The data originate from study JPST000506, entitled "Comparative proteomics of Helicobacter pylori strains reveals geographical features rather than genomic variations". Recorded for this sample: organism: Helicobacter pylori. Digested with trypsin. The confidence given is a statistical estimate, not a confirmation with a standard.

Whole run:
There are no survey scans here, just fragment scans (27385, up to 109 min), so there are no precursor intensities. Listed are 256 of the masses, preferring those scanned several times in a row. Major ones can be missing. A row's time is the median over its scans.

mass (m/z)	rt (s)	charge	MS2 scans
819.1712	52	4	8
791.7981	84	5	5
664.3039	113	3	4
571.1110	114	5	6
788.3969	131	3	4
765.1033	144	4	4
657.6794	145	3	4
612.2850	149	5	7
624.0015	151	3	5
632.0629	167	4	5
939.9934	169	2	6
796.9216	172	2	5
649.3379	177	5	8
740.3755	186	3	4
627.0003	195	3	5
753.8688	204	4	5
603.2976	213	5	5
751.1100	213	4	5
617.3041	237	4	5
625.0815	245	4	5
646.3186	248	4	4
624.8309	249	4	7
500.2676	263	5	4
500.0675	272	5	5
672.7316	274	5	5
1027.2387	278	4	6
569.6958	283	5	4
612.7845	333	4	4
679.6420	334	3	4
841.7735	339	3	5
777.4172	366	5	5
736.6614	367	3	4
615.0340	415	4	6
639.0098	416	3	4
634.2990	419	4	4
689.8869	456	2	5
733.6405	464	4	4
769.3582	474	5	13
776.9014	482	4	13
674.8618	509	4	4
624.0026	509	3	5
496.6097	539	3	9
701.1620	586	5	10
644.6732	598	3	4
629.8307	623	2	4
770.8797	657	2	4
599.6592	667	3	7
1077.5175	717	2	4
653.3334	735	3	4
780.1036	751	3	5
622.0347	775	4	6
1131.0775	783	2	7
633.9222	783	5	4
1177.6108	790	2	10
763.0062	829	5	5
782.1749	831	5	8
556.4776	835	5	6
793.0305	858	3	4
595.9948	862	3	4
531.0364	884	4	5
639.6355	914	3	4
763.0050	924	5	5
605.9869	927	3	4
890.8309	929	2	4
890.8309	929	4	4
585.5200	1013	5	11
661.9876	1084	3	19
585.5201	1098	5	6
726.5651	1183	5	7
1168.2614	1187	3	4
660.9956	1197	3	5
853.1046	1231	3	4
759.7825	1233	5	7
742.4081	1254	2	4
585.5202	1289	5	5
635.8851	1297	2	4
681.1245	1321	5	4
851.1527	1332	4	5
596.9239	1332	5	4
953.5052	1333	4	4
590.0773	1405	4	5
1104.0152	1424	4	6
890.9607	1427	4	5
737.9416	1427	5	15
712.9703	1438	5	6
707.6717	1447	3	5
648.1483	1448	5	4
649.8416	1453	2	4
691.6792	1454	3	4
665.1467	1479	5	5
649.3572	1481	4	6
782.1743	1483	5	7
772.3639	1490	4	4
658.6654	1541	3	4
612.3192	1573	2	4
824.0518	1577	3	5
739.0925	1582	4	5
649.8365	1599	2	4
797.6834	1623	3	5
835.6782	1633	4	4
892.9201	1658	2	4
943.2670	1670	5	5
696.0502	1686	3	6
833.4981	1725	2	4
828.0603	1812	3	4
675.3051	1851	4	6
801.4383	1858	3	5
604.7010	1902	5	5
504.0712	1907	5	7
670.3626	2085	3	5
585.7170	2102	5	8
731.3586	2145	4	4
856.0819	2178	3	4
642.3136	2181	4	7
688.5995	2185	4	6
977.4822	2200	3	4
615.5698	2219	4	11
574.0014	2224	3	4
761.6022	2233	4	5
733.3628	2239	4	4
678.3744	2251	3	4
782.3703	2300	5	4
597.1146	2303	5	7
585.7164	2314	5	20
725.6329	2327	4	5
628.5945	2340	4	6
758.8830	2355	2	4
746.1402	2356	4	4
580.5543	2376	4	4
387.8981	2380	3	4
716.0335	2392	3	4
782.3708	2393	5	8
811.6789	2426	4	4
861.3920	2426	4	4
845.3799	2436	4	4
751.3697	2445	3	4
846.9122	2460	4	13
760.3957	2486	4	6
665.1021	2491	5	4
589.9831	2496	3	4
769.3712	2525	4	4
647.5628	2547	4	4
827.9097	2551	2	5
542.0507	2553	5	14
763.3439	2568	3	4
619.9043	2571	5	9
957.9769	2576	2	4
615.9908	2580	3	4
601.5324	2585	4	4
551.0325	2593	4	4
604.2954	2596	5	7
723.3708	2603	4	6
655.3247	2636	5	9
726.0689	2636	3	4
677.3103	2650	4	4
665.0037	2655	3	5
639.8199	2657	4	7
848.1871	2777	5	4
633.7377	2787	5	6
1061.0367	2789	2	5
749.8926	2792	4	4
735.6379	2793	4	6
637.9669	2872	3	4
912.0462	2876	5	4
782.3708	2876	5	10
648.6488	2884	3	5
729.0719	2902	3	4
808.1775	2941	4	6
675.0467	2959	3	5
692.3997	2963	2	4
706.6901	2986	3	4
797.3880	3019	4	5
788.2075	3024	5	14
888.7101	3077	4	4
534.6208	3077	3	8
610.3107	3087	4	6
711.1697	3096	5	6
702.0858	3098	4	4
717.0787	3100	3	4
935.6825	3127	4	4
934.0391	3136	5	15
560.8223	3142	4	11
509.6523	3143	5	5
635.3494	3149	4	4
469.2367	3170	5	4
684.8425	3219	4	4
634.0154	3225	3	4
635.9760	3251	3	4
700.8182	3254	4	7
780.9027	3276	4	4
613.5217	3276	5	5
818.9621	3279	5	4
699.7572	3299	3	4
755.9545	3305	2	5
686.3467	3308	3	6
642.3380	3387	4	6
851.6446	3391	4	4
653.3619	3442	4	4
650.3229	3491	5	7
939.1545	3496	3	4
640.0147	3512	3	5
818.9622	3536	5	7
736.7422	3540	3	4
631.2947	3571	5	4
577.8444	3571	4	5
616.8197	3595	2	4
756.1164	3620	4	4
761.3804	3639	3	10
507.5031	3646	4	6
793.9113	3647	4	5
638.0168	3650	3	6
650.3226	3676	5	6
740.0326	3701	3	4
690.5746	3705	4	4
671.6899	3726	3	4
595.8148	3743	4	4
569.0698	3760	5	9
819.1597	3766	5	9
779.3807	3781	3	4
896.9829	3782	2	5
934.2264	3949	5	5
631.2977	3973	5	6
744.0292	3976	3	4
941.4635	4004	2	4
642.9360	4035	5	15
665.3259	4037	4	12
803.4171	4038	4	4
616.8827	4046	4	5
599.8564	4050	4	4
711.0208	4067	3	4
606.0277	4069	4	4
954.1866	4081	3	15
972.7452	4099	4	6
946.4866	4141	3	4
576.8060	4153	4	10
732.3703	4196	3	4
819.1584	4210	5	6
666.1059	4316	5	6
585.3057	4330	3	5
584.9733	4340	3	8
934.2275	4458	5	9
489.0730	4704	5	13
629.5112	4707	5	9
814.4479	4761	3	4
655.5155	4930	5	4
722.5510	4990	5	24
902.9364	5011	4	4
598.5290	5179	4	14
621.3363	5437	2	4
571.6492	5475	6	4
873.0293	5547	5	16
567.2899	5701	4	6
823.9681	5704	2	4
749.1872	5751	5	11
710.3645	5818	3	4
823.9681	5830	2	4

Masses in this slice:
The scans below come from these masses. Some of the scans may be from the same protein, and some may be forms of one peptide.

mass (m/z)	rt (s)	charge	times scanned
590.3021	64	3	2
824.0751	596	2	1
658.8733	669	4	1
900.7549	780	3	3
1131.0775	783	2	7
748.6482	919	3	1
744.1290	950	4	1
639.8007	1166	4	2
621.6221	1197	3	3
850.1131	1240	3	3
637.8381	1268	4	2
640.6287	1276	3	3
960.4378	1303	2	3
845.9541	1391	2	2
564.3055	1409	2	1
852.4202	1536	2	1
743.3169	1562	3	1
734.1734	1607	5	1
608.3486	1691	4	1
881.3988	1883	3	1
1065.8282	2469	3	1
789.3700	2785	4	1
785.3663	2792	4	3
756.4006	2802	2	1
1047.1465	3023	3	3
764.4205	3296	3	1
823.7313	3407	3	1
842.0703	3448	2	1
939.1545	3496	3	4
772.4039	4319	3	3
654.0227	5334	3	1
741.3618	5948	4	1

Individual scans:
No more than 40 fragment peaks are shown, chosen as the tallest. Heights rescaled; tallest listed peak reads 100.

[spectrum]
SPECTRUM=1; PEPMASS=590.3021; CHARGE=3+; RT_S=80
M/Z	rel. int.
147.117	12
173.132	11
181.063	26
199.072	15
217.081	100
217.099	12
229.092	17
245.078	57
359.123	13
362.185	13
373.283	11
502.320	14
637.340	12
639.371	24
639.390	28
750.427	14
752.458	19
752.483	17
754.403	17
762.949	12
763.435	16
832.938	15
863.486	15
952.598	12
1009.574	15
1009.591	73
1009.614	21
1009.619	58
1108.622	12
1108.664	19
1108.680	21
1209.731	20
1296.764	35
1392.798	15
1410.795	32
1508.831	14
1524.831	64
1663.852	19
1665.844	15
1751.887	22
Best hit: DENNSTVGSLLHELLK (confidence 99%)
Identified fragments: y3 (373.283), y4 (502.320), y5 (639.390), y6 (752.458), y8 (952.598), y9 (1009.614), y10 (1108.680), y11 (1209.731), y12 (1296.764), y13 (1410.795), y14 (1524.831), b2 (245.078), b3 (359.123), y13-H2O (1392.798), y14-NH3++ (754.403), a2 (217.081)

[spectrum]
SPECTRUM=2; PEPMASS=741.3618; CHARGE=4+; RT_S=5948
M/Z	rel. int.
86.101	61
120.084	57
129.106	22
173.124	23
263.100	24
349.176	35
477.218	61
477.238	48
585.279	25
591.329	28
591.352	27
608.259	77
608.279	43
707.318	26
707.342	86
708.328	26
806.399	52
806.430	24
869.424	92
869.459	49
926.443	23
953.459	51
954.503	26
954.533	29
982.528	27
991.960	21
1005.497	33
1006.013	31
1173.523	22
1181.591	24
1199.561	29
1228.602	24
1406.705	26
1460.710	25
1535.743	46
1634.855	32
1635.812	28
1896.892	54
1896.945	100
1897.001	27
Best hit: unknown

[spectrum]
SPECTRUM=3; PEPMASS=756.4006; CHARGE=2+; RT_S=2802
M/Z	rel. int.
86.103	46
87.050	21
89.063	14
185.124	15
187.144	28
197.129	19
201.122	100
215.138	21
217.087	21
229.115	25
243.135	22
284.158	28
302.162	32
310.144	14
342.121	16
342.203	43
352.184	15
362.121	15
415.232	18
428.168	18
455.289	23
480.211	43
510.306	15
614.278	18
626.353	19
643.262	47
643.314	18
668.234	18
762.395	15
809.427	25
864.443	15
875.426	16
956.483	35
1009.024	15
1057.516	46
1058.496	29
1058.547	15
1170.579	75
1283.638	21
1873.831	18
Best hit: DILLTSLIYSMDK (confidence 90%)
Identified fragments: y4 (480.211), y8 (956.483), y9 (1057.516), b2 (229.115), b3 (342.203), b4 (455.289), a2 (201.122)

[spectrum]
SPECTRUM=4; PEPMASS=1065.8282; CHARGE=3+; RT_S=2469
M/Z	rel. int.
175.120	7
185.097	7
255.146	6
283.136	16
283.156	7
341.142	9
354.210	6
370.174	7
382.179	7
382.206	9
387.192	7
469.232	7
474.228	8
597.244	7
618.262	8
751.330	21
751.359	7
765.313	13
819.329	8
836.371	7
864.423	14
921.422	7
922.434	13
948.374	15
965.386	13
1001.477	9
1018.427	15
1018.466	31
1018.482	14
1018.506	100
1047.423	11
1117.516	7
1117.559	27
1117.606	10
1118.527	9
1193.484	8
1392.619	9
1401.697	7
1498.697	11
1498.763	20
Best hit: unidentified

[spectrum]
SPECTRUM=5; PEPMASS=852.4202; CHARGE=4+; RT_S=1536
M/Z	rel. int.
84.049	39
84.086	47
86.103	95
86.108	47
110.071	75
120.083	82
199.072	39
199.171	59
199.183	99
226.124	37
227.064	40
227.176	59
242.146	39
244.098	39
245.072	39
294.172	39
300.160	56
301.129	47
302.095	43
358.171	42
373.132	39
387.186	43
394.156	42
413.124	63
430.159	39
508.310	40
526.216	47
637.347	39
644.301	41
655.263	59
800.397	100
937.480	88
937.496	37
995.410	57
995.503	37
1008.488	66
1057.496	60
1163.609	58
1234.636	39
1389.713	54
Best hit: ILQDEGIEFVFTHANNSQEALLHYETLFK (confidence 60%); something unlisted (confidence 40%)
Identified fragments: y4 (508.310), y5 (637.347), y7 (937.480), b2 (227.176), a2 (199.183), int QDE (373.132), int QDEG (430.159), imm(H) (110.071), imm(F) (120.083)

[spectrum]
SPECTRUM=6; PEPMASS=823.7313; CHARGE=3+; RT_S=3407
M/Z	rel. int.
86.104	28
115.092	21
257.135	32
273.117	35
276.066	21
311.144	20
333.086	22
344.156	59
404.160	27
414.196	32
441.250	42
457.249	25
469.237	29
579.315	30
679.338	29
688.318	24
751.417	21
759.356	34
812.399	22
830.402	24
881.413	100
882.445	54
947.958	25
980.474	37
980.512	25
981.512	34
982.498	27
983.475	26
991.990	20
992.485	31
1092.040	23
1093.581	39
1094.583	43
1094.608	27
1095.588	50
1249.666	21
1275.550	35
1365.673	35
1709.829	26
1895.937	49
Best hit: AAGSSLSGQASC(cam)DGVLVMVTHFFK (confidence 90%)
Identified fragments: y3 (441.250), y17 (1895.937), y18++ (991.990), y20++ (1092.040), b9 (759.356), b10 (830.402), y18-NH3++ (983.475), b6-H2O (469.237), b10-H2O (812.399), int C(cam)DG (333.086), int SGQA (344.156), y18++ isotope (992.485)

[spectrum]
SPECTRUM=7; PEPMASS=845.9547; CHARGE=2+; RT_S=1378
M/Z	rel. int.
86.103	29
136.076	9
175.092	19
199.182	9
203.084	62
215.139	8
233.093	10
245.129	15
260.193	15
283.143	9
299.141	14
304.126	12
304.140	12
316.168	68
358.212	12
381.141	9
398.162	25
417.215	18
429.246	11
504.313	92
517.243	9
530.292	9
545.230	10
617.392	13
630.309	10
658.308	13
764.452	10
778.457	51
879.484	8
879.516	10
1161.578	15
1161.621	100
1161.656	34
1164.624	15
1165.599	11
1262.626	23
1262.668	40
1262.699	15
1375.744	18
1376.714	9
Best hit: MAIITPNADFLPFLK (confidence 99%)
Identified fragments: y2 (260.193), y4 (504.313), y5 (617.392), y6 (764.452), y7 (879.484), y10 (1161.621), y11 (1262.668), y12 (1375.744), b2 (203.084), b3 (316.168), b4 (429.246), b5 (530.292), a2 (175.092), int PNAD (398.162), int PNADF (545.230), int PNADFL (658.308)

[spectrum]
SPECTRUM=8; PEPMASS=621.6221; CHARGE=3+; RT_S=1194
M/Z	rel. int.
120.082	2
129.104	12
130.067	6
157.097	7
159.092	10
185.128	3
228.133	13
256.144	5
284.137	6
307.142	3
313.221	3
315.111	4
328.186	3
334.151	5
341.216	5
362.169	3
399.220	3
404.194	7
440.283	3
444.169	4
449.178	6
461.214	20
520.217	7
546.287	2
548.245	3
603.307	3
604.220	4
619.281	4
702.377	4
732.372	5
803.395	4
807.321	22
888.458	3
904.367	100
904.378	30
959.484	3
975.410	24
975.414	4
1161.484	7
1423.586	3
Best hit: GVALVDFWAPWC(cam)GPC(cam)K (confidence 99%)
Identified fragments: y2 (307.142), y3 (404.194), y4 (461.214), y6 (807.321), y7 (904.378), y8 (975.414), y9 (1161.484), y11 (1423.586), b2 (157.097), b3 (228.133), b4 (341.216), b5 (440.283), b7 (702.377), b8 (888.458), b9 (959.484), y5-NH3 (604.220), a2 (129.104), a4 (313.221), int AL (185.128), int PW-CO (256.144), int PW (284.137), int C(cam)GP (315.111), int LVD (328.186), int FW (334.151), int VDF (362.169), int ALVD (399.220), int PWC(cam) (444.169), int DFW (449.178), int DFWA (520.217), int VDFW (548.245), imm(F) (120.082), imm(W) (159.092)

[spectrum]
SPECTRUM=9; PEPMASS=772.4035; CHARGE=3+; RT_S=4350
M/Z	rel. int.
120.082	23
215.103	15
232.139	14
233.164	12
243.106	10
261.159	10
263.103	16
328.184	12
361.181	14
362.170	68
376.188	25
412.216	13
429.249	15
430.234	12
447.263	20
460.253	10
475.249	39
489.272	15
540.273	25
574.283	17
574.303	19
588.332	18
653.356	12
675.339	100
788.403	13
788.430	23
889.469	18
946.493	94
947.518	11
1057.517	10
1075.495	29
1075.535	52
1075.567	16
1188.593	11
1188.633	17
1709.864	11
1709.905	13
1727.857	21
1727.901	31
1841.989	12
Best hit: VDFILPSLNQLEGTITNVEGR (confidence 45%); VDFILPSLNQIEGTITNVEGR (confidence 45%)
Identified fragments, taking the likeliest candidate: y2 (232.139), y3 (361.181), y4 (460.253), y5 (574.303), y6 (675.339), y7 (788.430), y8 (889.469), y9 (946.493), y10 (1075.535), y11 (1188.633), y16 (1727.901), b2 (215.103), b3 (362.170), b4 (475.249), b5 (588.332), y10-H2O (1057.517), y16-H2O (1709.864), a4 (447.263), int FI-CO (233.164), int NQ (243.106), int FI (261.159), int DF (263.103), int DFI (376.188), int PSLN (412.216), int DFIL (489.272), int PSLNQ (540.273), int PSLNQL (653.356), imm(F) (120.082)

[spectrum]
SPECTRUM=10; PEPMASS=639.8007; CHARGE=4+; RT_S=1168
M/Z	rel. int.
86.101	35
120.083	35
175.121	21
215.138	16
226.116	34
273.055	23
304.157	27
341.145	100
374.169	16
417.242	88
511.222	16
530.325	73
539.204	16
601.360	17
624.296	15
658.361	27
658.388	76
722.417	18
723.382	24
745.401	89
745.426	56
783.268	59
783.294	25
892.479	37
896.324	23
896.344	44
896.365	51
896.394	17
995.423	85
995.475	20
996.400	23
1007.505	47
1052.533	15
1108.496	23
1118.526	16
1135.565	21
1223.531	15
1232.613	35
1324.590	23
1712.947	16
Best hit: C(pyrocam)EPFEHLVIDTPQDFSGAIIER (confidence 70%); something unlisted (confidence 30%)
Identified fragments: y1 (175.121), y2 (304.157), y3 (417.242), y4 (530.325), y5 (601.360), y6 (658.388), y7 (745.426), y8 (892.479), y9 (1007.505), y10 (1135.565), y11 (1232.613), b2 (273.055), b6 (783.268), b7 (896.365), b8 (995.423), b9 (1108.496), b10 (1223.531), b11 (1324.590), y10-NH3 (1118.526), int PQ (226.116), int PQD (341.145), int EPF (374.169), int PFEH (511.222), int PFEHLV (723.382), imm(F) (120.083)

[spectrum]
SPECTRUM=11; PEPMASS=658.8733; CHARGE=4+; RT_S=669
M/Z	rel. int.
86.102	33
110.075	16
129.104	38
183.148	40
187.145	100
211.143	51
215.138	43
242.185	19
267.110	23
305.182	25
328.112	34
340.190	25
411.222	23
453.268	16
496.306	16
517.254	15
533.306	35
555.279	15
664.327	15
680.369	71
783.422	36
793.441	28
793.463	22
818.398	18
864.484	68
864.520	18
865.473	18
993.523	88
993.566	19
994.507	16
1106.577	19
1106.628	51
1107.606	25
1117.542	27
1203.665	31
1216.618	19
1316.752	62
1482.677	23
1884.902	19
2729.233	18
Best hit: unassigned

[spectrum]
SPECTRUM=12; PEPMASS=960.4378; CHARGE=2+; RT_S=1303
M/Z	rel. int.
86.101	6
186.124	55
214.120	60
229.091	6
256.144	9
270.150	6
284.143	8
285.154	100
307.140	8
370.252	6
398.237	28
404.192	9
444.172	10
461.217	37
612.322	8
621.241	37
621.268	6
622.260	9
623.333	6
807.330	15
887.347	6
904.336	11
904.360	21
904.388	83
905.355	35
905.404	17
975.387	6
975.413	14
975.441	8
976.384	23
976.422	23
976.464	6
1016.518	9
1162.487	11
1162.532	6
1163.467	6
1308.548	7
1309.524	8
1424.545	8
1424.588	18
Relative to scan 8, the neutral mass is about 57.02 Da heavier. Shared peaks include that scan's y2, y3, y4, y6, y7 and y8. Shifted by that mass: that scan's b2 to 214.120, b3 to 285.154, b4 to 398.237, b9 to 1016.518.
Best hit: (cam)-GVALVDFWAPWC(cam)GPC(cam)K (confidence 75%); something unlisted (confidence 25%)
Identified fragments: y2 (307.140), y3 (404.192), y4 (461.217), y5 (621.241), y6 (807.330), y7 (904.388), y8 (975.413), y10 (1308.548), b2 (214.120), b3 (285.154), b4 (398.237), b6 (612.322), b9 (1016.518), y7-NH3 (887.347), a2 (186.124)

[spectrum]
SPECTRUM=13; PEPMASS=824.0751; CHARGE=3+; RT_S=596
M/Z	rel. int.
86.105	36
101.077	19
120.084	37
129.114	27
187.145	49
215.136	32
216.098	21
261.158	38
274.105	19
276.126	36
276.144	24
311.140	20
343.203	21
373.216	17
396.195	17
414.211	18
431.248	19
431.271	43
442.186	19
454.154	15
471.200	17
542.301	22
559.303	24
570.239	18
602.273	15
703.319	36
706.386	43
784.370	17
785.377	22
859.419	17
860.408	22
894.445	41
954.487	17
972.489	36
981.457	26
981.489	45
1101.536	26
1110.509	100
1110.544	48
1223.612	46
Best hit: TIQSGDTVGIFQIESGMFQGLNK (confidence 99%)
Identified fragments: y2 (261.158), y6 (706.386), y8 (894.445), y9 (981.489), y10 (1110.509), y11 (1223.612), b2 (215.136), b3 (343.203), b6 (602.273), b7 (703.319), b9 (859.419), b10 (972.489), y5-NH3 (542.301), b8-H2O (784.370), b8-NH3 (785.377), b10-H2O (954.487), b11-H2O (1101.536), a2 (187.145), int QS (216.098)

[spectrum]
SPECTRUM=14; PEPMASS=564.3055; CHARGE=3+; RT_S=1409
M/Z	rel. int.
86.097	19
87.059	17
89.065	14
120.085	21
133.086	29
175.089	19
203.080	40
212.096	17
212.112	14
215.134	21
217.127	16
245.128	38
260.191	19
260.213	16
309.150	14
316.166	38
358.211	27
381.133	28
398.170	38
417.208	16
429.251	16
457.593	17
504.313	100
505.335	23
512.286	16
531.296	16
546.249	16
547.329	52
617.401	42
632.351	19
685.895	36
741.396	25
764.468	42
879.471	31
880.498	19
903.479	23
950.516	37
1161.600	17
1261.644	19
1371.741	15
The same neutral mass as scan 7, at another charge. The peaks in common include scan 7's b3, b4, y4, y5 and y6.
Best hit: MAIITPNADFLPFLK (confidence 90%)
Identified fragments: y4 (504.313), y5 (617.401), y6 (764.468), y8 (950.516), b3 (316.166), b4 (429.251), b7 (741.396), b5-H2O (512.286), a2 (175.089), int FLP (358.211), imm(L/I) (86.097)

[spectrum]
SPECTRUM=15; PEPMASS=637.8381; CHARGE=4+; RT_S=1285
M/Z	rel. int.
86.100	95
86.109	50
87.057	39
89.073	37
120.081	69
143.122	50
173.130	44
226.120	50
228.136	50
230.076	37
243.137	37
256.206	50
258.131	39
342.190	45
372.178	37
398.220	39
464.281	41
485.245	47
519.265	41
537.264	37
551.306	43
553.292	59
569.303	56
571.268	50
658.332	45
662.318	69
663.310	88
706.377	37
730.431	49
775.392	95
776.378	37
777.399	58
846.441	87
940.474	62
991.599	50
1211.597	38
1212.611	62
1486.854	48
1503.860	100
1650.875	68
Best hit: GSLNINVSLPQTLSLAYAHQFFK (confidence 90%)
Identified fragments: y4 (569.303), y5 (706.377), y6 (777.399), y7 (940.474), y10 (1211.597), y14 (1650.875), imm(N) (87.057), imm(F) (120.081)

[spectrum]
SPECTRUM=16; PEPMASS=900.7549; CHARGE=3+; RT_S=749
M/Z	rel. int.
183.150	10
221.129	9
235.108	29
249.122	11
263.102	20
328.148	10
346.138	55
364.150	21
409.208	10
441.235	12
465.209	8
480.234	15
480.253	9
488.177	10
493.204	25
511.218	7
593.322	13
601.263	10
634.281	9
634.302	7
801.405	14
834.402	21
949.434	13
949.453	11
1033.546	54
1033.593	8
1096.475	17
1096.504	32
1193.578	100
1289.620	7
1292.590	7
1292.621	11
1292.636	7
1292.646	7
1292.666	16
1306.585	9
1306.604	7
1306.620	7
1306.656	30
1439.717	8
Best hit: LPTEAGFKAIEFDHLTN(deam)YFTNDR (confidence 30%); LPTEAGFKAIEFDHLTNYFTN(deam)DR (confidence 10%); LPTEAGFKAIEFDHLTNYFTNDR with an M+1 precursor (confidence 10%); LPTEAGFKALEFDHLTNYFTNDR with an M+1 precursor (confidence 10%); something unlisted (confidence 40%)
Identified fragments, taking the likeliest candidate: b4 (441.235), y5-H2O (634.302), a2 (183.150)

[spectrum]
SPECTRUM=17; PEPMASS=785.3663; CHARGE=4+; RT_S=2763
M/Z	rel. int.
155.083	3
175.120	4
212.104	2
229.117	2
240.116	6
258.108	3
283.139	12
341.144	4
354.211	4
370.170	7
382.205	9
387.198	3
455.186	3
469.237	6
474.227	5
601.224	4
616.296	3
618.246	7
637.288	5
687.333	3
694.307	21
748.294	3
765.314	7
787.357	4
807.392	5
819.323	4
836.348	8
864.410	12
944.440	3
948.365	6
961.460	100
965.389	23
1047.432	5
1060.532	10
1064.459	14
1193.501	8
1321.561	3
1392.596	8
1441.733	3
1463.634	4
Best hit: NPENYFAEVEQAAFSPANVVPGIGYSPDR (confidence 85%); NPENYFAEVEQAAFAPSNVVPGIGYSPDR (confidence 10%)
Identified fragments, taking the likeliest candidate: y1 (175.120), y3 (387.198), y4 (474.227), y5 (637.288), y6 (694.307), y7 (807.392), y8 (864.410), y9 (961.460), y10 (1060.532), y14 (1441.733), b2 (212.104), b3 (341.144), b4 (455.186), b5 (618.246), b6 (765.314), b7 (836.348), b8 (965.389), b9 (1064.459), b10 (1193.501), b11 (1321.561), b12 (1392.596), b13 (1463.634), y3-NH3 (370.170), y9-NH3 (944.440), b5-NH3 (601.224), b6-NH3 (748.294), b7-NH3 (819.323), b8-NH3 (948.365), b9-NH3 (1047.432), int EV (229.117), int EQ (258.108), int PAN (283.139), int PANV (382.205)

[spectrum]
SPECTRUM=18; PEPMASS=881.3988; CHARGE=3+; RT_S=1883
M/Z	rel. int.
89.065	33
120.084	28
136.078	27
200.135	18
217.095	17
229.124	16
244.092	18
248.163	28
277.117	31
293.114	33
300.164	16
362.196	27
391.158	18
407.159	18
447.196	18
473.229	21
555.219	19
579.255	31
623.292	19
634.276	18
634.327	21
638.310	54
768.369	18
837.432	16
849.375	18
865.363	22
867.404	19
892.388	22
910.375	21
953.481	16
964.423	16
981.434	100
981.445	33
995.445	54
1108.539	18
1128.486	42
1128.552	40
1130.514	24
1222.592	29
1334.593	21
Best hit: NPEHTPYAAFYENILDEFENTK (confidence 90%)
Identified fragments: y2 (248.163), y5 (638.310), y9 (1108.539), y10 (1222.592), b5 (579.255), b9 (981.445), y4-H2O (473.229), y7-NH3 (865.363), y11-NH3 (1334.593), b8-H2O (892.388), b8-NH3++ (447.196), b9-NH3 (964.423), int FEN (391.158), int YEN (407.159), imm(F) (120.084), imm(Y) (136.078)

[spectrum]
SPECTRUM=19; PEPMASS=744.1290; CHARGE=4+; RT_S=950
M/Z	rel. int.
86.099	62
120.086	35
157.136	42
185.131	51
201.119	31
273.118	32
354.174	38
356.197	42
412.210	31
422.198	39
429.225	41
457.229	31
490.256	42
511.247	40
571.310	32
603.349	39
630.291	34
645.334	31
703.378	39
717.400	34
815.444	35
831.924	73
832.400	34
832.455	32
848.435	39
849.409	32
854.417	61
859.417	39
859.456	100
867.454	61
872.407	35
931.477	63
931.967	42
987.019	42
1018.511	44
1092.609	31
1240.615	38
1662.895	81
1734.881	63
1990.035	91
Best hit: ALGNTAATNGLQQAFNRVQGLMNLTNQK (confidence 90%)
Identified fragments: y4 (490.256), y5 (603.349), y6 (717.400), y7 (848.435), y14 (1662.895), y15++ (867.454), y16++ (931.477), y17 (1990.035), b2 (185.131), b4 (356.197), b13 (1240.615), y17-NH3++ (987.019), b6-NH3 (511.247), b10-NH3 (854.417), a2 (157.136), int GNT (273.118)

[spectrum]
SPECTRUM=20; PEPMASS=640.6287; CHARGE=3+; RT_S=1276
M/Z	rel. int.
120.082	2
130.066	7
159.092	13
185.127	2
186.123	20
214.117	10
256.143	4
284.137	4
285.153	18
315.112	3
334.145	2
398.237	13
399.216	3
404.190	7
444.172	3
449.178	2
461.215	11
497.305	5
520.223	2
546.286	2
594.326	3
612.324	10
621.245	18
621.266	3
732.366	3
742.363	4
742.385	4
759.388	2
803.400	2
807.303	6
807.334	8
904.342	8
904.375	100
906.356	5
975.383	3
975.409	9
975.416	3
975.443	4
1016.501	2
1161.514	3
Against scan 8, this peptide measures about 57.02 Da heavier. Shared peaks include that scan's y3, y4, y6, y7 and y8. Moved by the same mass: scan 8's b2 to 214.117, b3 to 285.153, b4 to 398.237, b5 to 497.305, b7 to 759.388.
Best hit: (cam)-GVALVDFWAPWC(cam)GPC(cam)K (confidence 75%); something unlisted (confidence 25%)
Identified fragments: y3 (404.190), y4 (461.215), y5 (621.245), y6 (807.334), y7 (904.375), y8 (975.416), b2 (214.117), b3 (285.153), b4 (398.237), b5 (497.305), b6 (612.324), b7 (759.388), b9 (1016.501), y7-NH3++ (444.172), b6-H2O (594.326), a2 (186.123), int AL (185.127), int PW-CO (256.143), int PW (284.137), int C(cam)GP (315.112), int DFW (449.178), imm(F) (120.082), imm(W) (159.092)

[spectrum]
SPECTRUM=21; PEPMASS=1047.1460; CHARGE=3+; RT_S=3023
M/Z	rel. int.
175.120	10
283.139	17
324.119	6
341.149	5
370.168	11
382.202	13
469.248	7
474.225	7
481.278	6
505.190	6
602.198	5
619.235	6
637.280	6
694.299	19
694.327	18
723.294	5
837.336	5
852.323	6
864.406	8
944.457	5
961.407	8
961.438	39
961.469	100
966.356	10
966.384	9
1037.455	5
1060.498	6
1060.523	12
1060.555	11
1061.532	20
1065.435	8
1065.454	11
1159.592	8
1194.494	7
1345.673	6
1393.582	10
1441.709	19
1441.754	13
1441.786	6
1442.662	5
Relative to scan 17, this peptide measures about 0.98 Da heavier. Recurring here: scan 17's b3, y1, y4, y8, y9, y10 and y14. Moved by the same mass: scan 17's b5 to 619.235, b7 to 837.336, b8 to 966.384, b9 to 1065.454, b10 to 1194.494.
Best hit: NPEN(deam)YFAEVEQAAFSPANVVPGIGYSPDR (confidence 50%); N(deam)PENYFAEVEQAAFSPANVVPGIGYSPDR (confidence 45%)
Identified fragments, taking the likeliest candidate: y1 (175.120), y4 (474.225), y6 (694.327), y8 (864.406), y9 (961.469), y10 (1060.555), y11 (1159.592), y14 (1441.754), b3 (341.149), b5 (619.235), b7 (837.336), b8 (966.384), b9 (1065.454), b10 (1194.494), b12 (1393.582), y3-NH3 (370.168), y9-NH3 (944.457), b3-NH3 (324.119), b5-NH3 (602.198), a9 (1037.455), int PAN (283.139), int PANVV (481.278), int PEN(deam)Y (505.190), int PEN(deam)YFA (723.294)

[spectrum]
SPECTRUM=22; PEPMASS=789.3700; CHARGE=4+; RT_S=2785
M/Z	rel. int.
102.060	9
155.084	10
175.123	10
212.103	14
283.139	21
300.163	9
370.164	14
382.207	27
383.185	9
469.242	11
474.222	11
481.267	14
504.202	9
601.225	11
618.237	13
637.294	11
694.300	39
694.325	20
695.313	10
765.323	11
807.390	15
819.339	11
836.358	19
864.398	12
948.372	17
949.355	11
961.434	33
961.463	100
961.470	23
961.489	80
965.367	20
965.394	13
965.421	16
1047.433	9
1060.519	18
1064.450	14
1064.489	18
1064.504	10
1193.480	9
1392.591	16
Best hit: NPENYFAEVEQAAFSPSNVVPGIGYSPDR (confidence 90%)
Identified fragments: y4 (474.222), y5 (637.294), y6 (694.325), y7 (807.390), y9 (961.470), b2 (212.103), b6 (765.323), b7 (836.358), b8 (965.394), b9 (1064.450), b12 (1392.591), b5-NH3 (601.225), b7-NH3 (819.339), b8-NH3 (948.372), b9-NH3 (1047.433)

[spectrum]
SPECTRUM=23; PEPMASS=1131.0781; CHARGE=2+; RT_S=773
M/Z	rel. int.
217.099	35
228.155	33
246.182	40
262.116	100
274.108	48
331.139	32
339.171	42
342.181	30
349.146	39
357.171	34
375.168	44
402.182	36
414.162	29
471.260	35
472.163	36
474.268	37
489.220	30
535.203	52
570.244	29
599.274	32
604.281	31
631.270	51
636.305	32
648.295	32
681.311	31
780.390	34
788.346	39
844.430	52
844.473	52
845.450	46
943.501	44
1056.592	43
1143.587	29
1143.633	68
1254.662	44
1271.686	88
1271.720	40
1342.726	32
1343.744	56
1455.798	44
Best hit: FNSADISALAQSLVNQQVEVK (confidence 90%)
Identified fragments: y2 (246.182), y7 (844.430), y8 (943.501), y9 (1056.592), y10 (1143.633), y11 (1271.686), y12 (1342.726), y13 (1455.798), b2 (262.116), b3 (349.146), b5 (535.203), b6 (648.295), y11-NH3 (1254.662), b3-H2O (331.139), b4-H2O (402.182), b6-NH3 (631.270), b8-H2O (788.346)

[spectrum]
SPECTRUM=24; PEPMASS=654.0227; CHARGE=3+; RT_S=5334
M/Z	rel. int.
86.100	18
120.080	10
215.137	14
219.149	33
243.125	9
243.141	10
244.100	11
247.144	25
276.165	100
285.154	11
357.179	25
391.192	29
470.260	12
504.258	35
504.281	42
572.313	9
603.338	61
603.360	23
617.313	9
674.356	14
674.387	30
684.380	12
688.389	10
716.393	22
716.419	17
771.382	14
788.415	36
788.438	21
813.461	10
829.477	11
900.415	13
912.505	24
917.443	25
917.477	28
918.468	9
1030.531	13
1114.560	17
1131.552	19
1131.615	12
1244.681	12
Best hit: VFLENILTLENAVLDTR (confidence 99%)
Identified fragments: y2 (276.165), y3 (391.192), y4 (504.281), y5 (603.338), y6 (674.387), y7 (788.415), y8 (917.477), y10 (1131.615), y11 (1244.681), b2 (247.144), b6 (716.393), b7 (829.477), y10-NH3 (1114.560), b8-H2O (912.505), a2 (219.149), int LT (215.137), int NAV (285.154), int LEN (357.179), int LENI (470.260), imm(F) (120.080)

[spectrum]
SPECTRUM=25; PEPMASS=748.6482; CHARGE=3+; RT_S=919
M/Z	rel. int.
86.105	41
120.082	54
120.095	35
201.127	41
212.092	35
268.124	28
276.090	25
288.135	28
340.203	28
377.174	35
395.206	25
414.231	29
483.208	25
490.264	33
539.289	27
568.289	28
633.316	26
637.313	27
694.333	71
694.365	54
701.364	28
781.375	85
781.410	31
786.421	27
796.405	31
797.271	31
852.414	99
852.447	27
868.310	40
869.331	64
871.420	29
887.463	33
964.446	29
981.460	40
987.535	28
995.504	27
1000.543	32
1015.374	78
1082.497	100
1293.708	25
Best hit: M(ox)QENYDAFFTEASGFLSDR (confidence 99%)
Identified fragments: y3 (377.174), y4 (490.264), y5 (637.313), y6 (694.333), y7 (781.375), y8 (852.414), y9 (981.460), y10 (1082.497), b6 (797.271), b7 (868.310), b8 (1015.374), y9-NH3 (964.446), imm(F) (120.082)

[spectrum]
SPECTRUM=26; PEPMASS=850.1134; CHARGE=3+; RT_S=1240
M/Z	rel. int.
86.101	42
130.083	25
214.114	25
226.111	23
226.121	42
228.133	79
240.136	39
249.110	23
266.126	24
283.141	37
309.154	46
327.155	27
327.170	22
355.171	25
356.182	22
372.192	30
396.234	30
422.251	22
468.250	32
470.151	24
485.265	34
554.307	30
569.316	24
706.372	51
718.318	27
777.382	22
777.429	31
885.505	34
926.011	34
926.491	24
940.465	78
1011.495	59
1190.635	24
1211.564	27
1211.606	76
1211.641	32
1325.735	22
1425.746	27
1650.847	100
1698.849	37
The same neutral mass as scan 15, at another charge. Shared peaks include scan 15's y4, y5, y7, y10 and y14.
Best hit: GSLNINVSLPQTLSLAYAHQFFK (confidence 90%)
Identified fragments: y4 (569.316), y5 (706.372), y7 (940.465), y8 (1011.495), y10 (1211.606), y12 (1425.746), y14 (1650.847), y16++ (926.011), b4 (372.192), b5 (485.265), b3-H2O (240.136), b5-NH3 (468.250), int LN (228.133), int HQ (266.126)

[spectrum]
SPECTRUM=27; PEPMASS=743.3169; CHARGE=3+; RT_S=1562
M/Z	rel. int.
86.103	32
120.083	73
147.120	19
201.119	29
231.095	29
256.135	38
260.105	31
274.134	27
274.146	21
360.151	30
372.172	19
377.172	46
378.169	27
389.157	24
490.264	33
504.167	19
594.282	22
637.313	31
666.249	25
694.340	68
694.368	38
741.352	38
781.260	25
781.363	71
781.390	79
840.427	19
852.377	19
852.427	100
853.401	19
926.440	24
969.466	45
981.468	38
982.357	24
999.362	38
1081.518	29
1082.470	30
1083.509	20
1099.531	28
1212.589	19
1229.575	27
Against scan 25, the neutral mass is about 15.99 Da lighter. Shared peaks include that scan's y3, y4, y6, y7, y8 and y9.
Best hit: MQENYDAFFTEASGFLSDR (confidence 99%)
Identified fragments: y3 (377.172), y4 (490.264), y6 (694.340), y7 (781.390), y8 (852.427), y9 (981.468), y11 (1229.575), b2 (260.105), b5 (666.249), y3-NH3 (360.151), b8-NH3 (982.357), int TE (231.095), imm(F) (120.083)

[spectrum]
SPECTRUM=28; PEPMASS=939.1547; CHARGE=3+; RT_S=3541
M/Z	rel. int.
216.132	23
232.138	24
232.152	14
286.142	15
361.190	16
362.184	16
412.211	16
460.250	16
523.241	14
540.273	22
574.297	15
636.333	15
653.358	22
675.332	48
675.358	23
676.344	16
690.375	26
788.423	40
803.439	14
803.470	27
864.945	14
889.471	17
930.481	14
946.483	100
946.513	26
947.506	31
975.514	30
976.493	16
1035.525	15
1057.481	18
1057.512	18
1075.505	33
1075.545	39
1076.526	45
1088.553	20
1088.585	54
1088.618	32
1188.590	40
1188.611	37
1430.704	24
Best hit: DAVSKVDFILPSLNQLEGTITNVEGR (confidence 50%); DAVSKVDFILPSLNQIEGTITNVEGR (confidence 50%)
Identified fragments, taking the likeliest candidate: y2 (232.138), y3 (361.190), y4 (460.250), y5 (574.297), y6 (675.332), y7 (788.423), y8 (889.471), y9 (946.483), y10 (1075.545), y11 (1188.611), y13 (1430.704), b3 (286.142), b9 (975.514), b10 (1088.585), y10-H2O (1057.512), int SK (216.132), int PSLNQ (540.273), int PSLNQL (653.358)

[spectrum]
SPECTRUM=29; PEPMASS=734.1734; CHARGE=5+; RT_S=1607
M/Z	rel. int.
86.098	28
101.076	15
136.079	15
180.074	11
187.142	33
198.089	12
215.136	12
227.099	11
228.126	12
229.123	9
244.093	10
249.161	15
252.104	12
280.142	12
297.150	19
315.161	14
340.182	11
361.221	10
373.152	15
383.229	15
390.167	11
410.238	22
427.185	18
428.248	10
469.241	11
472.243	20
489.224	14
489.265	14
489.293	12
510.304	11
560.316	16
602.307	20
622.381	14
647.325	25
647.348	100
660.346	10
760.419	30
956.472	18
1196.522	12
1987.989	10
Best hit: QSVIVLPEYVINPFFHHNMGLDLNEISAQSVR (confidence 60%); something unlisted (confidence 40%)
Identified fragments: y3 (361.221), y5 (560.316), y6 (647.348), y7 (760.419), b3 (315.161), b4 (428.248), y4-NH3 (472.243), b2-H2O (198.089), b3-H2O (297.150), b4-H2O (410.238), b6-H2O (622.381), int NE (244.093), int PEY (390.167), imm(L/I) (86.098)

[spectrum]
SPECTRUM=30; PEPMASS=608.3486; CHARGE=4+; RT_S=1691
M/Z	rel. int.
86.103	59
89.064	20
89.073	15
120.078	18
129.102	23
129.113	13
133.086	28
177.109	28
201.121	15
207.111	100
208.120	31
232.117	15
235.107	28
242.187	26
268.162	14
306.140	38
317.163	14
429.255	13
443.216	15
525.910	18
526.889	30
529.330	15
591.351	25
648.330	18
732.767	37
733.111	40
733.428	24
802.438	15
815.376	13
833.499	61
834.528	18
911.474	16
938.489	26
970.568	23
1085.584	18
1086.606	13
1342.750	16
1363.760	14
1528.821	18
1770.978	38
Best hit: SFAILKPAFIC(cam)VLHPLSYLIK (confidence 90%)
Identified fragments: y8 (970.568), y11 (1342.750), y15 (1770.978), y19+++ (732.767), b2 (235.107), b3 (306.140), y1-H2O (129.102), y2-H2O (242.187), a2 (207.111), imm(F) (120.078)

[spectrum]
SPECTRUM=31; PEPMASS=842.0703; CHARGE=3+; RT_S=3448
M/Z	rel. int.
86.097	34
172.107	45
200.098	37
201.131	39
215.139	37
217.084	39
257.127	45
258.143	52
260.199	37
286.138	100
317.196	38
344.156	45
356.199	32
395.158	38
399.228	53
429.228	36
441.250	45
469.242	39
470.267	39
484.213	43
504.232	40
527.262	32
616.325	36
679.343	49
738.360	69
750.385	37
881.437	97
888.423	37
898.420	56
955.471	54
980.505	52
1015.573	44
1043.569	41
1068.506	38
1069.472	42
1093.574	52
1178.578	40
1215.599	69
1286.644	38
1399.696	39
Best hit: (cam)-AAGSSLSGQAIC(cam)DGVLVMATHFFK (confidence 40%); something unlisted (confidence 60%)
Identified fragments: y3 (441.250), y5 (679.343), y6 (750.385), y7 (881.437), y8 (980.505), y9 (1093.574), b3 (257.127), b4 (344.156), y11-H2O++ (616.325), a2 (172.107), int LSG (258.143), imm(L/I) (86.097)

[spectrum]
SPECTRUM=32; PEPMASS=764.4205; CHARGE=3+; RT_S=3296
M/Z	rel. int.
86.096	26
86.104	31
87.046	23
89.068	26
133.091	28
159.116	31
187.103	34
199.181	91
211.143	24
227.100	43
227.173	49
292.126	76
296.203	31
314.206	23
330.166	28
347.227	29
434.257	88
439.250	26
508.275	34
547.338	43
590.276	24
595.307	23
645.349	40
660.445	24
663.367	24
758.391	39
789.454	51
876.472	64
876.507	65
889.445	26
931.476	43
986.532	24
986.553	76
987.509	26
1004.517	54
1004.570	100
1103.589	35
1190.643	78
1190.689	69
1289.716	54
Best hit: LLSVYSPELVSVQSELLSSLK (confidence 99%)
Identified fragments: y3 (347.227), y4 (434.257), y5 (547.338), y7 (789.454), y8 (876.507), y9 (1004.570), y11 (1190.643), y12 (1289.716), b2 (227.173), b3 (314.206), b6 (663.367), b8 (889.445), y9-H2O (986.553), y9-NH3 (987.509), y17-NH3++ (931.476), b3-H2O (296.203), b6-H2O (645.349), a2 (199.181), int PE (227.100), int PELV (439.250), imm(L/I) (86.096)

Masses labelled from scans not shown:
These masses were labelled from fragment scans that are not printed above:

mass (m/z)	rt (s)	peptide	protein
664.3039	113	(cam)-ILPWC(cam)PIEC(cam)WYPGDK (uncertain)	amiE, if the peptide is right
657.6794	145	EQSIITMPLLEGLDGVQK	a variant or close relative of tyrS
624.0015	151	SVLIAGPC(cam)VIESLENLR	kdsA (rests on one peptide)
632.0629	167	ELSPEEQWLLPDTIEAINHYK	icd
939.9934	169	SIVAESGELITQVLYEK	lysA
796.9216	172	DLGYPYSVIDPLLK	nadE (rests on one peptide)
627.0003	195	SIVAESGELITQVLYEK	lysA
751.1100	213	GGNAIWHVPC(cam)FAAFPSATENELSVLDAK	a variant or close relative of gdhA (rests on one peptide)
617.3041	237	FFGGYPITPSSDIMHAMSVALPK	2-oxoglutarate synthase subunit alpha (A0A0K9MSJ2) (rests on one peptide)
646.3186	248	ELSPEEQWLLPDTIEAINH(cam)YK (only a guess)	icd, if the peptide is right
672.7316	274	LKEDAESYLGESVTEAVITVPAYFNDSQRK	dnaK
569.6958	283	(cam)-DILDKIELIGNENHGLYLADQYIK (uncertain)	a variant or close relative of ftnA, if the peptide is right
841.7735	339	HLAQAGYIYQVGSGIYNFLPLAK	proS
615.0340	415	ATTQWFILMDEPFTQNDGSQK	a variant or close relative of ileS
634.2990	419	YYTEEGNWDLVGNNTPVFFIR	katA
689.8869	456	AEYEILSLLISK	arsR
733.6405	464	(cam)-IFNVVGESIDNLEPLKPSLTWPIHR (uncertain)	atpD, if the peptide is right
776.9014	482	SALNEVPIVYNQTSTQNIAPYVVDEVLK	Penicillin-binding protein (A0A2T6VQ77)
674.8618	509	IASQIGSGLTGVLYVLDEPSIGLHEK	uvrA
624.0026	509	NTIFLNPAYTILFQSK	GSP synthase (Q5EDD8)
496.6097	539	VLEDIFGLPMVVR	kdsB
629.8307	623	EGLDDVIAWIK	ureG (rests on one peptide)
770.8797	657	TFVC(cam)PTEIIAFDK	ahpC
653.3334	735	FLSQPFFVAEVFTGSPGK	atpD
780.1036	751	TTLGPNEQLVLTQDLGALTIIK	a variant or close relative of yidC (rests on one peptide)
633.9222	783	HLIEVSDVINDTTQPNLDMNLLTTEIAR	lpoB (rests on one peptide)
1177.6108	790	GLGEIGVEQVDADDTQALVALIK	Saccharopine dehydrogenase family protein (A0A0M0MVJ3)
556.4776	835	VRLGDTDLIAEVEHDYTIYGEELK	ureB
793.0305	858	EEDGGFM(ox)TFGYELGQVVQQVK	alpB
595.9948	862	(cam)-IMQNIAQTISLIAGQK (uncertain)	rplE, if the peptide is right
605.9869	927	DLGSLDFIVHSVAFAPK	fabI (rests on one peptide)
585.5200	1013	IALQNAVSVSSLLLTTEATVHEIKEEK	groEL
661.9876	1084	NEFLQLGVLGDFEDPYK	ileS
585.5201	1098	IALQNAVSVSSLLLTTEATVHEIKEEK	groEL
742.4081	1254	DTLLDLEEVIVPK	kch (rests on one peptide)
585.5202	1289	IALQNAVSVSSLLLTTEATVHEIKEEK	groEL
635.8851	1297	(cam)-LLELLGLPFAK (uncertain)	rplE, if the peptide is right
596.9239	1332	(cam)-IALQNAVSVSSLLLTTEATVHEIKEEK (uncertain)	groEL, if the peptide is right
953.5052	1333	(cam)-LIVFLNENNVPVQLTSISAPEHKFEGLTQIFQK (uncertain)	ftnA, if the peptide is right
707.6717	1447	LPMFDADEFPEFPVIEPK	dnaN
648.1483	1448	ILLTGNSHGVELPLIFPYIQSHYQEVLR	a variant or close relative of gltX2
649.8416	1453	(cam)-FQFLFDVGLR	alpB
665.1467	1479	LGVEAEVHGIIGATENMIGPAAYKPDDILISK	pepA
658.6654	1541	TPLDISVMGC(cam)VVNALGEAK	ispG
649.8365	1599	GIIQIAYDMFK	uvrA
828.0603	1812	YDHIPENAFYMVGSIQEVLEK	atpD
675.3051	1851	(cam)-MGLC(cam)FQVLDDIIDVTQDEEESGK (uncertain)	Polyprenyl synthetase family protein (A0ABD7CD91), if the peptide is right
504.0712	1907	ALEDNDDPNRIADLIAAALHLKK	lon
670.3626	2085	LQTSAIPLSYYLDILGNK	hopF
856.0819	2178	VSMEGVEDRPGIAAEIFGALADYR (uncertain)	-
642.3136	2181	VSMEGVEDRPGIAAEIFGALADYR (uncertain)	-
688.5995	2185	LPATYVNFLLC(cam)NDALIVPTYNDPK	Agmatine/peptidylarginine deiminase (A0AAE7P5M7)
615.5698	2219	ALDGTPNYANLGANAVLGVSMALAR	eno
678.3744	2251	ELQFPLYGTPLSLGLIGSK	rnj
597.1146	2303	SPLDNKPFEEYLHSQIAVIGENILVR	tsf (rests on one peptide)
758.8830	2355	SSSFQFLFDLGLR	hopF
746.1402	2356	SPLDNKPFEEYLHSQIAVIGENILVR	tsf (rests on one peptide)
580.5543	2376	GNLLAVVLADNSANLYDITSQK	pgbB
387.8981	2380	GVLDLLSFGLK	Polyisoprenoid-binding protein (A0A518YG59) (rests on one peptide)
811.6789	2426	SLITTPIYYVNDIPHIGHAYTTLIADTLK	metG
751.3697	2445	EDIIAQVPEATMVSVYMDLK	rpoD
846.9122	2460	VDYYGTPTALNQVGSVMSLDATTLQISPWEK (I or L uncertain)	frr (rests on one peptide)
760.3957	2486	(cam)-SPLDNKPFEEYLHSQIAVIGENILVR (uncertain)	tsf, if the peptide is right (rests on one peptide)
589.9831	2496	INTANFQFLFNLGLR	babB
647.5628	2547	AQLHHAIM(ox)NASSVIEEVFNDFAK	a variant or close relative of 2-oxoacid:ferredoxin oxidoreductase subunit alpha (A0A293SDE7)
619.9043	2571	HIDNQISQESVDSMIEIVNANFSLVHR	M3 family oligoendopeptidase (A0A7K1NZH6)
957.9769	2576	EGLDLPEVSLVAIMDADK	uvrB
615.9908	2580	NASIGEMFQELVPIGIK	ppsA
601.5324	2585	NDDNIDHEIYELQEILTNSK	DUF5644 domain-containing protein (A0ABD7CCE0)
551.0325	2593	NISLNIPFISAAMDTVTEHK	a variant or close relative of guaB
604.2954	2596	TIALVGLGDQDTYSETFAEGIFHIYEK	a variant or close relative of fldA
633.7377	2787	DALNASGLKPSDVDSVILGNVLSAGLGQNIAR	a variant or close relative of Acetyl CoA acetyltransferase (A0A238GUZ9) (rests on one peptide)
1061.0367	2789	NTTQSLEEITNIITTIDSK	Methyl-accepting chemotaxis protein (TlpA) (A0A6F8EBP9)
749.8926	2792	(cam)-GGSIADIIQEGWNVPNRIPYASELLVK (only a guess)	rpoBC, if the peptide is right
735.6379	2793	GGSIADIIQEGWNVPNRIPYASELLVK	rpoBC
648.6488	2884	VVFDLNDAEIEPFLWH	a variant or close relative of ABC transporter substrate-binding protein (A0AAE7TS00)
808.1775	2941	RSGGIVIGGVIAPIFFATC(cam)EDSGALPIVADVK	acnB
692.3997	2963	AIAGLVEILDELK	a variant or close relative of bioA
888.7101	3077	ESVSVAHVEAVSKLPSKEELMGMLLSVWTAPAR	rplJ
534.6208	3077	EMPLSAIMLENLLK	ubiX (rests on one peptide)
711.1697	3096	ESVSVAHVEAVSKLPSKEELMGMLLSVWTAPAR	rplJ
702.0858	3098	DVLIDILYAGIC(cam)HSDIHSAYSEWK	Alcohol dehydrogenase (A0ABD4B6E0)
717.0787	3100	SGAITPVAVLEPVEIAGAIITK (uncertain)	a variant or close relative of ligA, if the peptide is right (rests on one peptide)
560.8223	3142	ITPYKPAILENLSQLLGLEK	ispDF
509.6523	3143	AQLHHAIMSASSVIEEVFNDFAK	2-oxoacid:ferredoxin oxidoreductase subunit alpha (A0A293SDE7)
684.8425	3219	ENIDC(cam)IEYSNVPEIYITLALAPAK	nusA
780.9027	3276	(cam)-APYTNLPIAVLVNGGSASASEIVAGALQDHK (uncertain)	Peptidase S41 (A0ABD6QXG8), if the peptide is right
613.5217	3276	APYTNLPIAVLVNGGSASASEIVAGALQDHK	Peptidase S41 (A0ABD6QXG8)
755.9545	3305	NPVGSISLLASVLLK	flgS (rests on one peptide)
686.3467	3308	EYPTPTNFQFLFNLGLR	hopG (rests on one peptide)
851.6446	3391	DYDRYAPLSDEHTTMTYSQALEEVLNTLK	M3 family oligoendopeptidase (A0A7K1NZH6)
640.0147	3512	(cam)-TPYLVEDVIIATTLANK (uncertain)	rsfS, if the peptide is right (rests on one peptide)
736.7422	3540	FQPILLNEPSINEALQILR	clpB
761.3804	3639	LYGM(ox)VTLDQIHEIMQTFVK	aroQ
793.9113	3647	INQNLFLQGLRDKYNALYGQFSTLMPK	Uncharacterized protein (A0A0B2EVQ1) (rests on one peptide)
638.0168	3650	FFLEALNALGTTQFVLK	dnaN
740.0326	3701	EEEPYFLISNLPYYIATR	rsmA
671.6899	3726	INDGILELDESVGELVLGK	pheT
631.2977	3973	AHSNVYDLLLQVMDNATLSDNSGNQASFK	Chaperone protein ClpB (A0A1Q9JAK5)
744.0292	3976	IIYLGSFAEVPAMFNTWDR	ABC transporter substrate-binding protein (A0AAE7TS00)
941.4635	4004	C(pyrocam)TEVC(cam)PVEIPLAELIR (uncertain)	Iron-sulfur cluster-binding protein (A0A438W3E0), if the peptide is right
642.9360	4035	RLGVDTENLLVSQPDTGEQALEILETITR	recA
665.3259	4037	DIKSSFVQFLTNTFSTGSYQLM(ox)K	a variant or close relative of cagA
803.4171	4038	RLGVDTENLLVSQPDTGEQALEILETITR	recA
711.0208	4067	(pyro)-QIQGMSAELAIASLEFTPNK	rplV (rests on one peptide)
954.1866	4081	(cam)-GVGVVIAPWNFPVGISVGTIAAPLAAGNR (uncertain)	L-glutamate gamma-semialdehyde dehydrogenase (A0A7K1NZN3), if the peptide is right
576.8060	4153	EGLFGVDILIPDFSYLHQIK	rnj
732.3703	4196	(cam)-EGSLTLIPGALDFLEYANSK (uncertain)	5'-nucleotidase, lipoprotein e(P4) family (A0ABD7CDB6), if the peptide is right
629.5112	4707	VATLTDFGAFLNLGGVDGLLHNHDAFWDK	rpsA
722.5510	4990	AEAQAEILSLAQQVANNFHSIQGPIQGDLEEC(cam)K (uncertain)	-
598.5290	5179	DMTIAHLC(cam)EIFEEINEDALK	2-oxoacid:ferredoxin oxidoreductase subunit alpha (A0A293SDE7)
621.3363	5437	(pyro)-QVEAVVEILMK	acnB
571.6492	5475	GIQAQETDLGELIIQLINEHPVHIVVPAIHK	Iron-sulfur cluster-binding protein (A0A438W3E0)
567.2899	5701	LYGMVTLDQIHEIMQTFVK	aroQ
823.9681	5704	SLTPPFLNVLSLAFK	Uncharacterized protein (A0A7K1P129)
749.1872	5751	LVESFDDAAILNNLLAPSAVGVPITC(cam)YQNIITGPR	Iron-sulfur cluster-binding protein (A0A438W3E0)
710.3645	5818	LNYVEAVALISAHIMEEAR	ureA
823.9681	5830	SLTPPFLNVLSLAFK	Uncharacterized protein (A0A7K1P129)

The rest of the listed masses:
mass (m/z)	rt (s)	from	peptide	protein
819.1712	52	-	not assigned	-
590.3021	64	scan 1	DENNSTVGSLLHELLK	a variant or close relative of Exonuclease (A0AAX0RIQ8)
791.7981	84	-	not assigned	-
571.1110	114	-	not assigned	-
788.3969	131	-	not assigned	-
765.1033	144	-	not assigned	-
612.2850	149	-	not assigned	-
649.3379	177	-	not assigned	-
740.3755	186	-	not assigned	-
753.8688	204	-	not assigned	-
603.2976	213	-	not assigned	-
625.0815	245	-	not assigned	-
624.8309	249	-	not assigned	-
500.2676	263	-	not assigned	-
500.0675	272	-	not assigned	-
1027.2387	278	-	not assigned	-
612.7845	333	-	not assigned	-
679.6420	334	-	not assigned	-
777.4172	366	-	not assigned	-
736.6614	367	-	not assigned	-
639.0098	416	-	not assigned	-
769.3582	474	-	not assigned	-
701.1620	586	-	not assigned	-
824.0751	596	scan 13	TIQSGDTVGIFQIESGMFQGLNK	dnaE
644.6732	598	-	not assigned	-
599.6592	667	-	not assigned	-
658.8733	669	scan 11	not assigned	-
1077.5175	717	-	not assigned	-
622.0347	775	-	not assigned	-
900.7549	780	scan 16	LPTEAGFKAIEFDHLTN(deam)YFTNDR (only a guess)	NADH-quinone oxidoreductase subunit G (A0A7K1P0K7), if the peptide is right
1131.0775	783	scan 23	FNSADISALAQSLVNQQVEVK	DUF1523 domain-containing protein (A0A2T6VYL2)
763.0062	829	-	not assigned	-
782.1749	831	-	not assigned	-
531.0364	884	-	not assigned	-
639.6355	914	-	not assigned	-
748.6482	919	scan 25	M(ox)QENYDAFFTEASGFLSDR	a variant or close relative of D-lactate dehydrogenase (cytochrome) (A0A7K1P0Q3)
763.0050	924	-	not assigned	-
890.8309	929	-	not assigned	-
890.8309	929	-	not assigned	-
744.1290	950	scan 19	ALGNTAATNGLQQAFNRVQGLMNLTNQK	Transporter (A0AAE7AT12)
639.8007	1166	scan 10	C(pyrocam)EPFEHLVIDTPQDFSGAIIER (uncertain)	bipA, if the peptide is right
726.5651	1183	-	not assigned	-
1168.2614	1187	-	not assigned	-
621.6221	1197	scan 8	GVALVDFWAPWC(cam)GPC(cam)K	trxA
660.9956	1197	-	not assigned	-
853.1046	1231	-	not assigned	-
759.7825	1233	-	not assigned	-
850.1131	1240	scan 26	GSLNINVSLPQTLSLAYAHQFFK	Transporter (A0AAE7AT12)
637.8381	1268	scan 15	GSLNINVSLPQTLSLAYAHQFFK	Transporter (A0AAE7AT12)
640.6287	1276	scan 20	(cam)-GVALVDFWAPWC(cam)GPC(cam)K (uncertain)	trxA, if the peptide is right
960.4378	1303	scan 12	(cam)-GVALVDFWAPWC(cam)GPC(cam)K (uncertain)	trxA, if the peptide is right
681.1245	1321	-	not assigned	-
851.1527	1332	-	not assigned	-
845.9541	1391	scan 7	MAIITPNADFLPFLK	Exonuclease (A0AAX0RIQ8)
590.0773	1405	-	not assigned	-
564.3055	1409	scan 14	MAIITPNADFLPFLK	Exonuclease (A0AAX0RIQ8)
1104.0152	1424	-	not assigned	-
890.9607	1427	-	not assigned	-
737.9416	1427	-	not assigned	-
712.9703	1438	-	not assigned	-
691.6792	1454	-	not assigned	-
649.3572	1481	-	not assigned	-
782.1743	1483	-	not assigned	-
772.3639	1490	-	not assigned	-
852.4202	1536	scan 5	ILQDEGIEFVFTHANNSQEALLHYETLFK (uncertain)	Protein hydE (A0A7K1P1W0), if the peptide is right
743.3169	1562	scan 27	MQENYDAFFTEASGFLSDR	a variant or close relative of D-lactate dehydrogenase (cytochrome) (A0A7K1P0Q3)
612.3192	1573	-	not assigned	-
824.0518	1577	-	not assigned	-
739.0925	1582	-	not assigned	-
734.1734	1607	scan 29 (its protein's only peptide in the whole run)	QSVIVLPEYVINPFFHHNMGLDLNEISAQSVR (uncertain)	Carbon-nitrogen hydrolase family protein (A0AAW8XDX6), if the peptide is right (rests on one peptide)
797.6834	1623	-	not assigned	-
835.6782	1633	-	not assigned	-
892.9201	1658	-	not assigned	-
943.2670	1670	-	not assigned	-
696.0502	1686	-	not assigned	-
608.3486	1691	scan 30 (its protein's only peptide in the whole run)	SFAILKPAFIC(cam)VLHPLSYLIK	hpyAXIIM/R (rests on one peptide)
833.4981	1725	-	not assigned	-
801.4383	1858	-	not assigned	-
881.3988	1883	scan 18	NPEHTPYAAFYENILDEFENTK	DNA 3'-5' helicase (A0A4Y4WR44)
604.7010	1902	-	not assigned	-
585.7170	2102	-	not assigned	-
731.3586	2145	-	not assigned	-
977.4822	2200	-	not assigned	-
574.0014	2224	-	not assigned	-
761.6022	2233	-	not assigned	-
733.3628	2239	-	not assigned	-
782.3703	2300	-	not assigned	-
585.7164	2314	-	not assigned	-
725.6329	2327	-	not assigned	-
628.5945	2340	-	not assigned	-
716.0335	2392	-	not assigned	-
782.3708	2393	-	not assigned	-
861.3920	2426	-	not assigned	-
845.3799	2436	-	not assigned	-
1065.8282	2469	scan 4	not assigned	-
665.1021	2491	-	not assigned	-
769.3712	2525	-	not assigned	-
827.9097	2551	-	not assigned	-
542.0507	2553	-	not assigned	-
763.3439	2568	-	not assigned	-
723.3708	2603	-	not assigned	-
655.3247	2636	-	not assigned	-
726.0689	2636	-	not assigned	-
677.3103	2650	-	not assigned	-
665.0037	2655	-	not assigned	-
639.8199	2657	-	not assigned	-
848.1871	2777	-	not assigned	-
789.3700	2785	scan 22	NPENYFAEVEQAAFSPSNVVPGIGYSPDR	a variant or close relative of katA
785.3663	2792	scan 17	NPENYFAEVEQAAFSPANVVPGIGYSPDR	katA
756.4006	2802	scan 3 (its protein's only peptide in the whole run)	DILLTSLIYSMDK	site-specific DNA-methyltransferase (adenine-specific) (A0AAD1DAA5) (rests on one peptide)
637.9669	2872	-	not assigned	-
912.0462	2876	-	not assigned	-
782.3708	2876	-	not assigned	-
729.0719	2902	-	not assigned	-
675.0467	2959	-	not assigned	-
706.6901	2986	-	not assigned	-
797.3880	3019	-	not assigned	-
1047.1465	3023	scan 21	NPEN(deam)YFAEVEQAAFSPANVVPGIGYSPDR (site uncertain)	katA
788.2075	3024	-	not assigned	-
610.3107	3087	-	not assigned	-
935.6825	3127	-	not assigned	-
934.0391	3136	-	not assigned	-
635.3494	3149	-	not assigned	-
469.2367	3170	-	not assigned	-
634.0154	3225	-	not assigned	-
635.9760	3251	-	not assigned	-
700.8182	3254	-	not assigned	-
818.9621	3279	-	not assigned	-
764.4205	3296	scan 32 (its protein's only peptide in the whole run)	LLSVYSPELVSVQSELLSSLK	Hemolysin D (A0AAX0RKN9) (rests on one peptide)
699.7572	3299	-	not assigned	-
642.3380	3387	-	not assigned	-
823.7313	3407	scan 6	AAGSSLSGQASC(cam)DGVLVMVTHFFK	a variant or close relative of D-lactate dehydrogenase (cytochrome) (A0A7K1P0Q3)
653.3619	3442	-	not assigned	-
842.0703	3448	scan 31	(cam)-AAGSSLSGQAIC(cam)DGVLVMATHFFK (only a guess)	a variant or close relative of D-lactate dehydrogenase (cytochrome) (A0A7K1P0Q3), if the peptide is right
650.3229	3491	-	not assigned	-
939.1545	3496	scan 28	DAVSKVDFILPSLNQLEGTITNVEGR (I or L uncertain)	a variant or close relative of NADH-quinone oxidoreductase subunit G (A0A7K1P0K7)
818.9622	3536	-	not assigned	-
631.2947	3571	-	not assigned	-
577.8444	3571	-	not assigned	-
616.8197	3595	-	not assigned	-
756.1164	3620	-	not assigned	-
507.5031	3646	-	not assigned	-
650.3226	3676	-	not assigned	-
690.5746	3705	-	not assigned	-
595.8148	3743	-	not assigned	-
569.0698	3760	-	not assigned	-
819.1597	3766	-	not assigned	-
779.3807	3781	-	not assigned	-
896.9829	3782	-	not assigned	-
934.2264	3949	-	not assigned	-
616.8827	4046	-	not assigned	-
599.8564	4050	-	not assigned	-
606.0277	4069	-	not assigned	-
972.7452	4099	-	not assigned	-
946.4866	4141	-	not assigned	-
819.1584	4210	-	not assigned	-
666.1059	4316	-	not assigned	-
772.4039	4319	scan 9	VDFILPSLNQLEGTITNVEGR (I or L uncertain)	a variant or close relative of NADH-quinone oxidoreductase subunit G (A0A7K1P0K7)
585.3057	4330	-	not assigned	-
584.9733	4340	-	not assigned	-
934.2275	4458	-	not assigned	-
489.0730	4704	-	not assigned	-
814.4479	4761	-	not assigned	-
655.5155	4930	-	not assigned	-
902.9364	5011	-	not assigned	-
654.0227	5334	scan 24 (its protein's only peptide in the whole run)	VFLENILTLENAVLDTR	a variant or close relative of Cytosine-specific methyltransferase (A0A7G1HNX1) (rests on one peptide)
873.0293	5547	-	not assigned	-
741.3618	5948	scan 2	not assigned	-

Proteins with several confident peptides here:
- Scans 1, 7 and 14: 2 peptides of Exonuclease (BB432_02385, A0AAX0RIQ8) or of its close relatives.
- Scans 6, 25 and 27: 2 peptides of D-lactate dehydrogenase (cytochrome) (F7218_04045, A0A7K1P0Q3) or of its close relatives. Scan 31 may belong here too.
- Scans 9 and 28: 2 peptides of NADH-quinone oxidoreductase subunit G (F7218_03820, A0A7K1P0K7) or of its close relatives. Scan 16 may belong here too.
- Scans 15, 19 and 26: 2 peptides of Transporter (HK440_03405, A0AAE7AT12). These scans cover residues 131-158 and 407-429 of its 587 residues.
- Scans 17, 21 and 22: 2 peptides of Catalase (katA, P77872) or of its close relatives.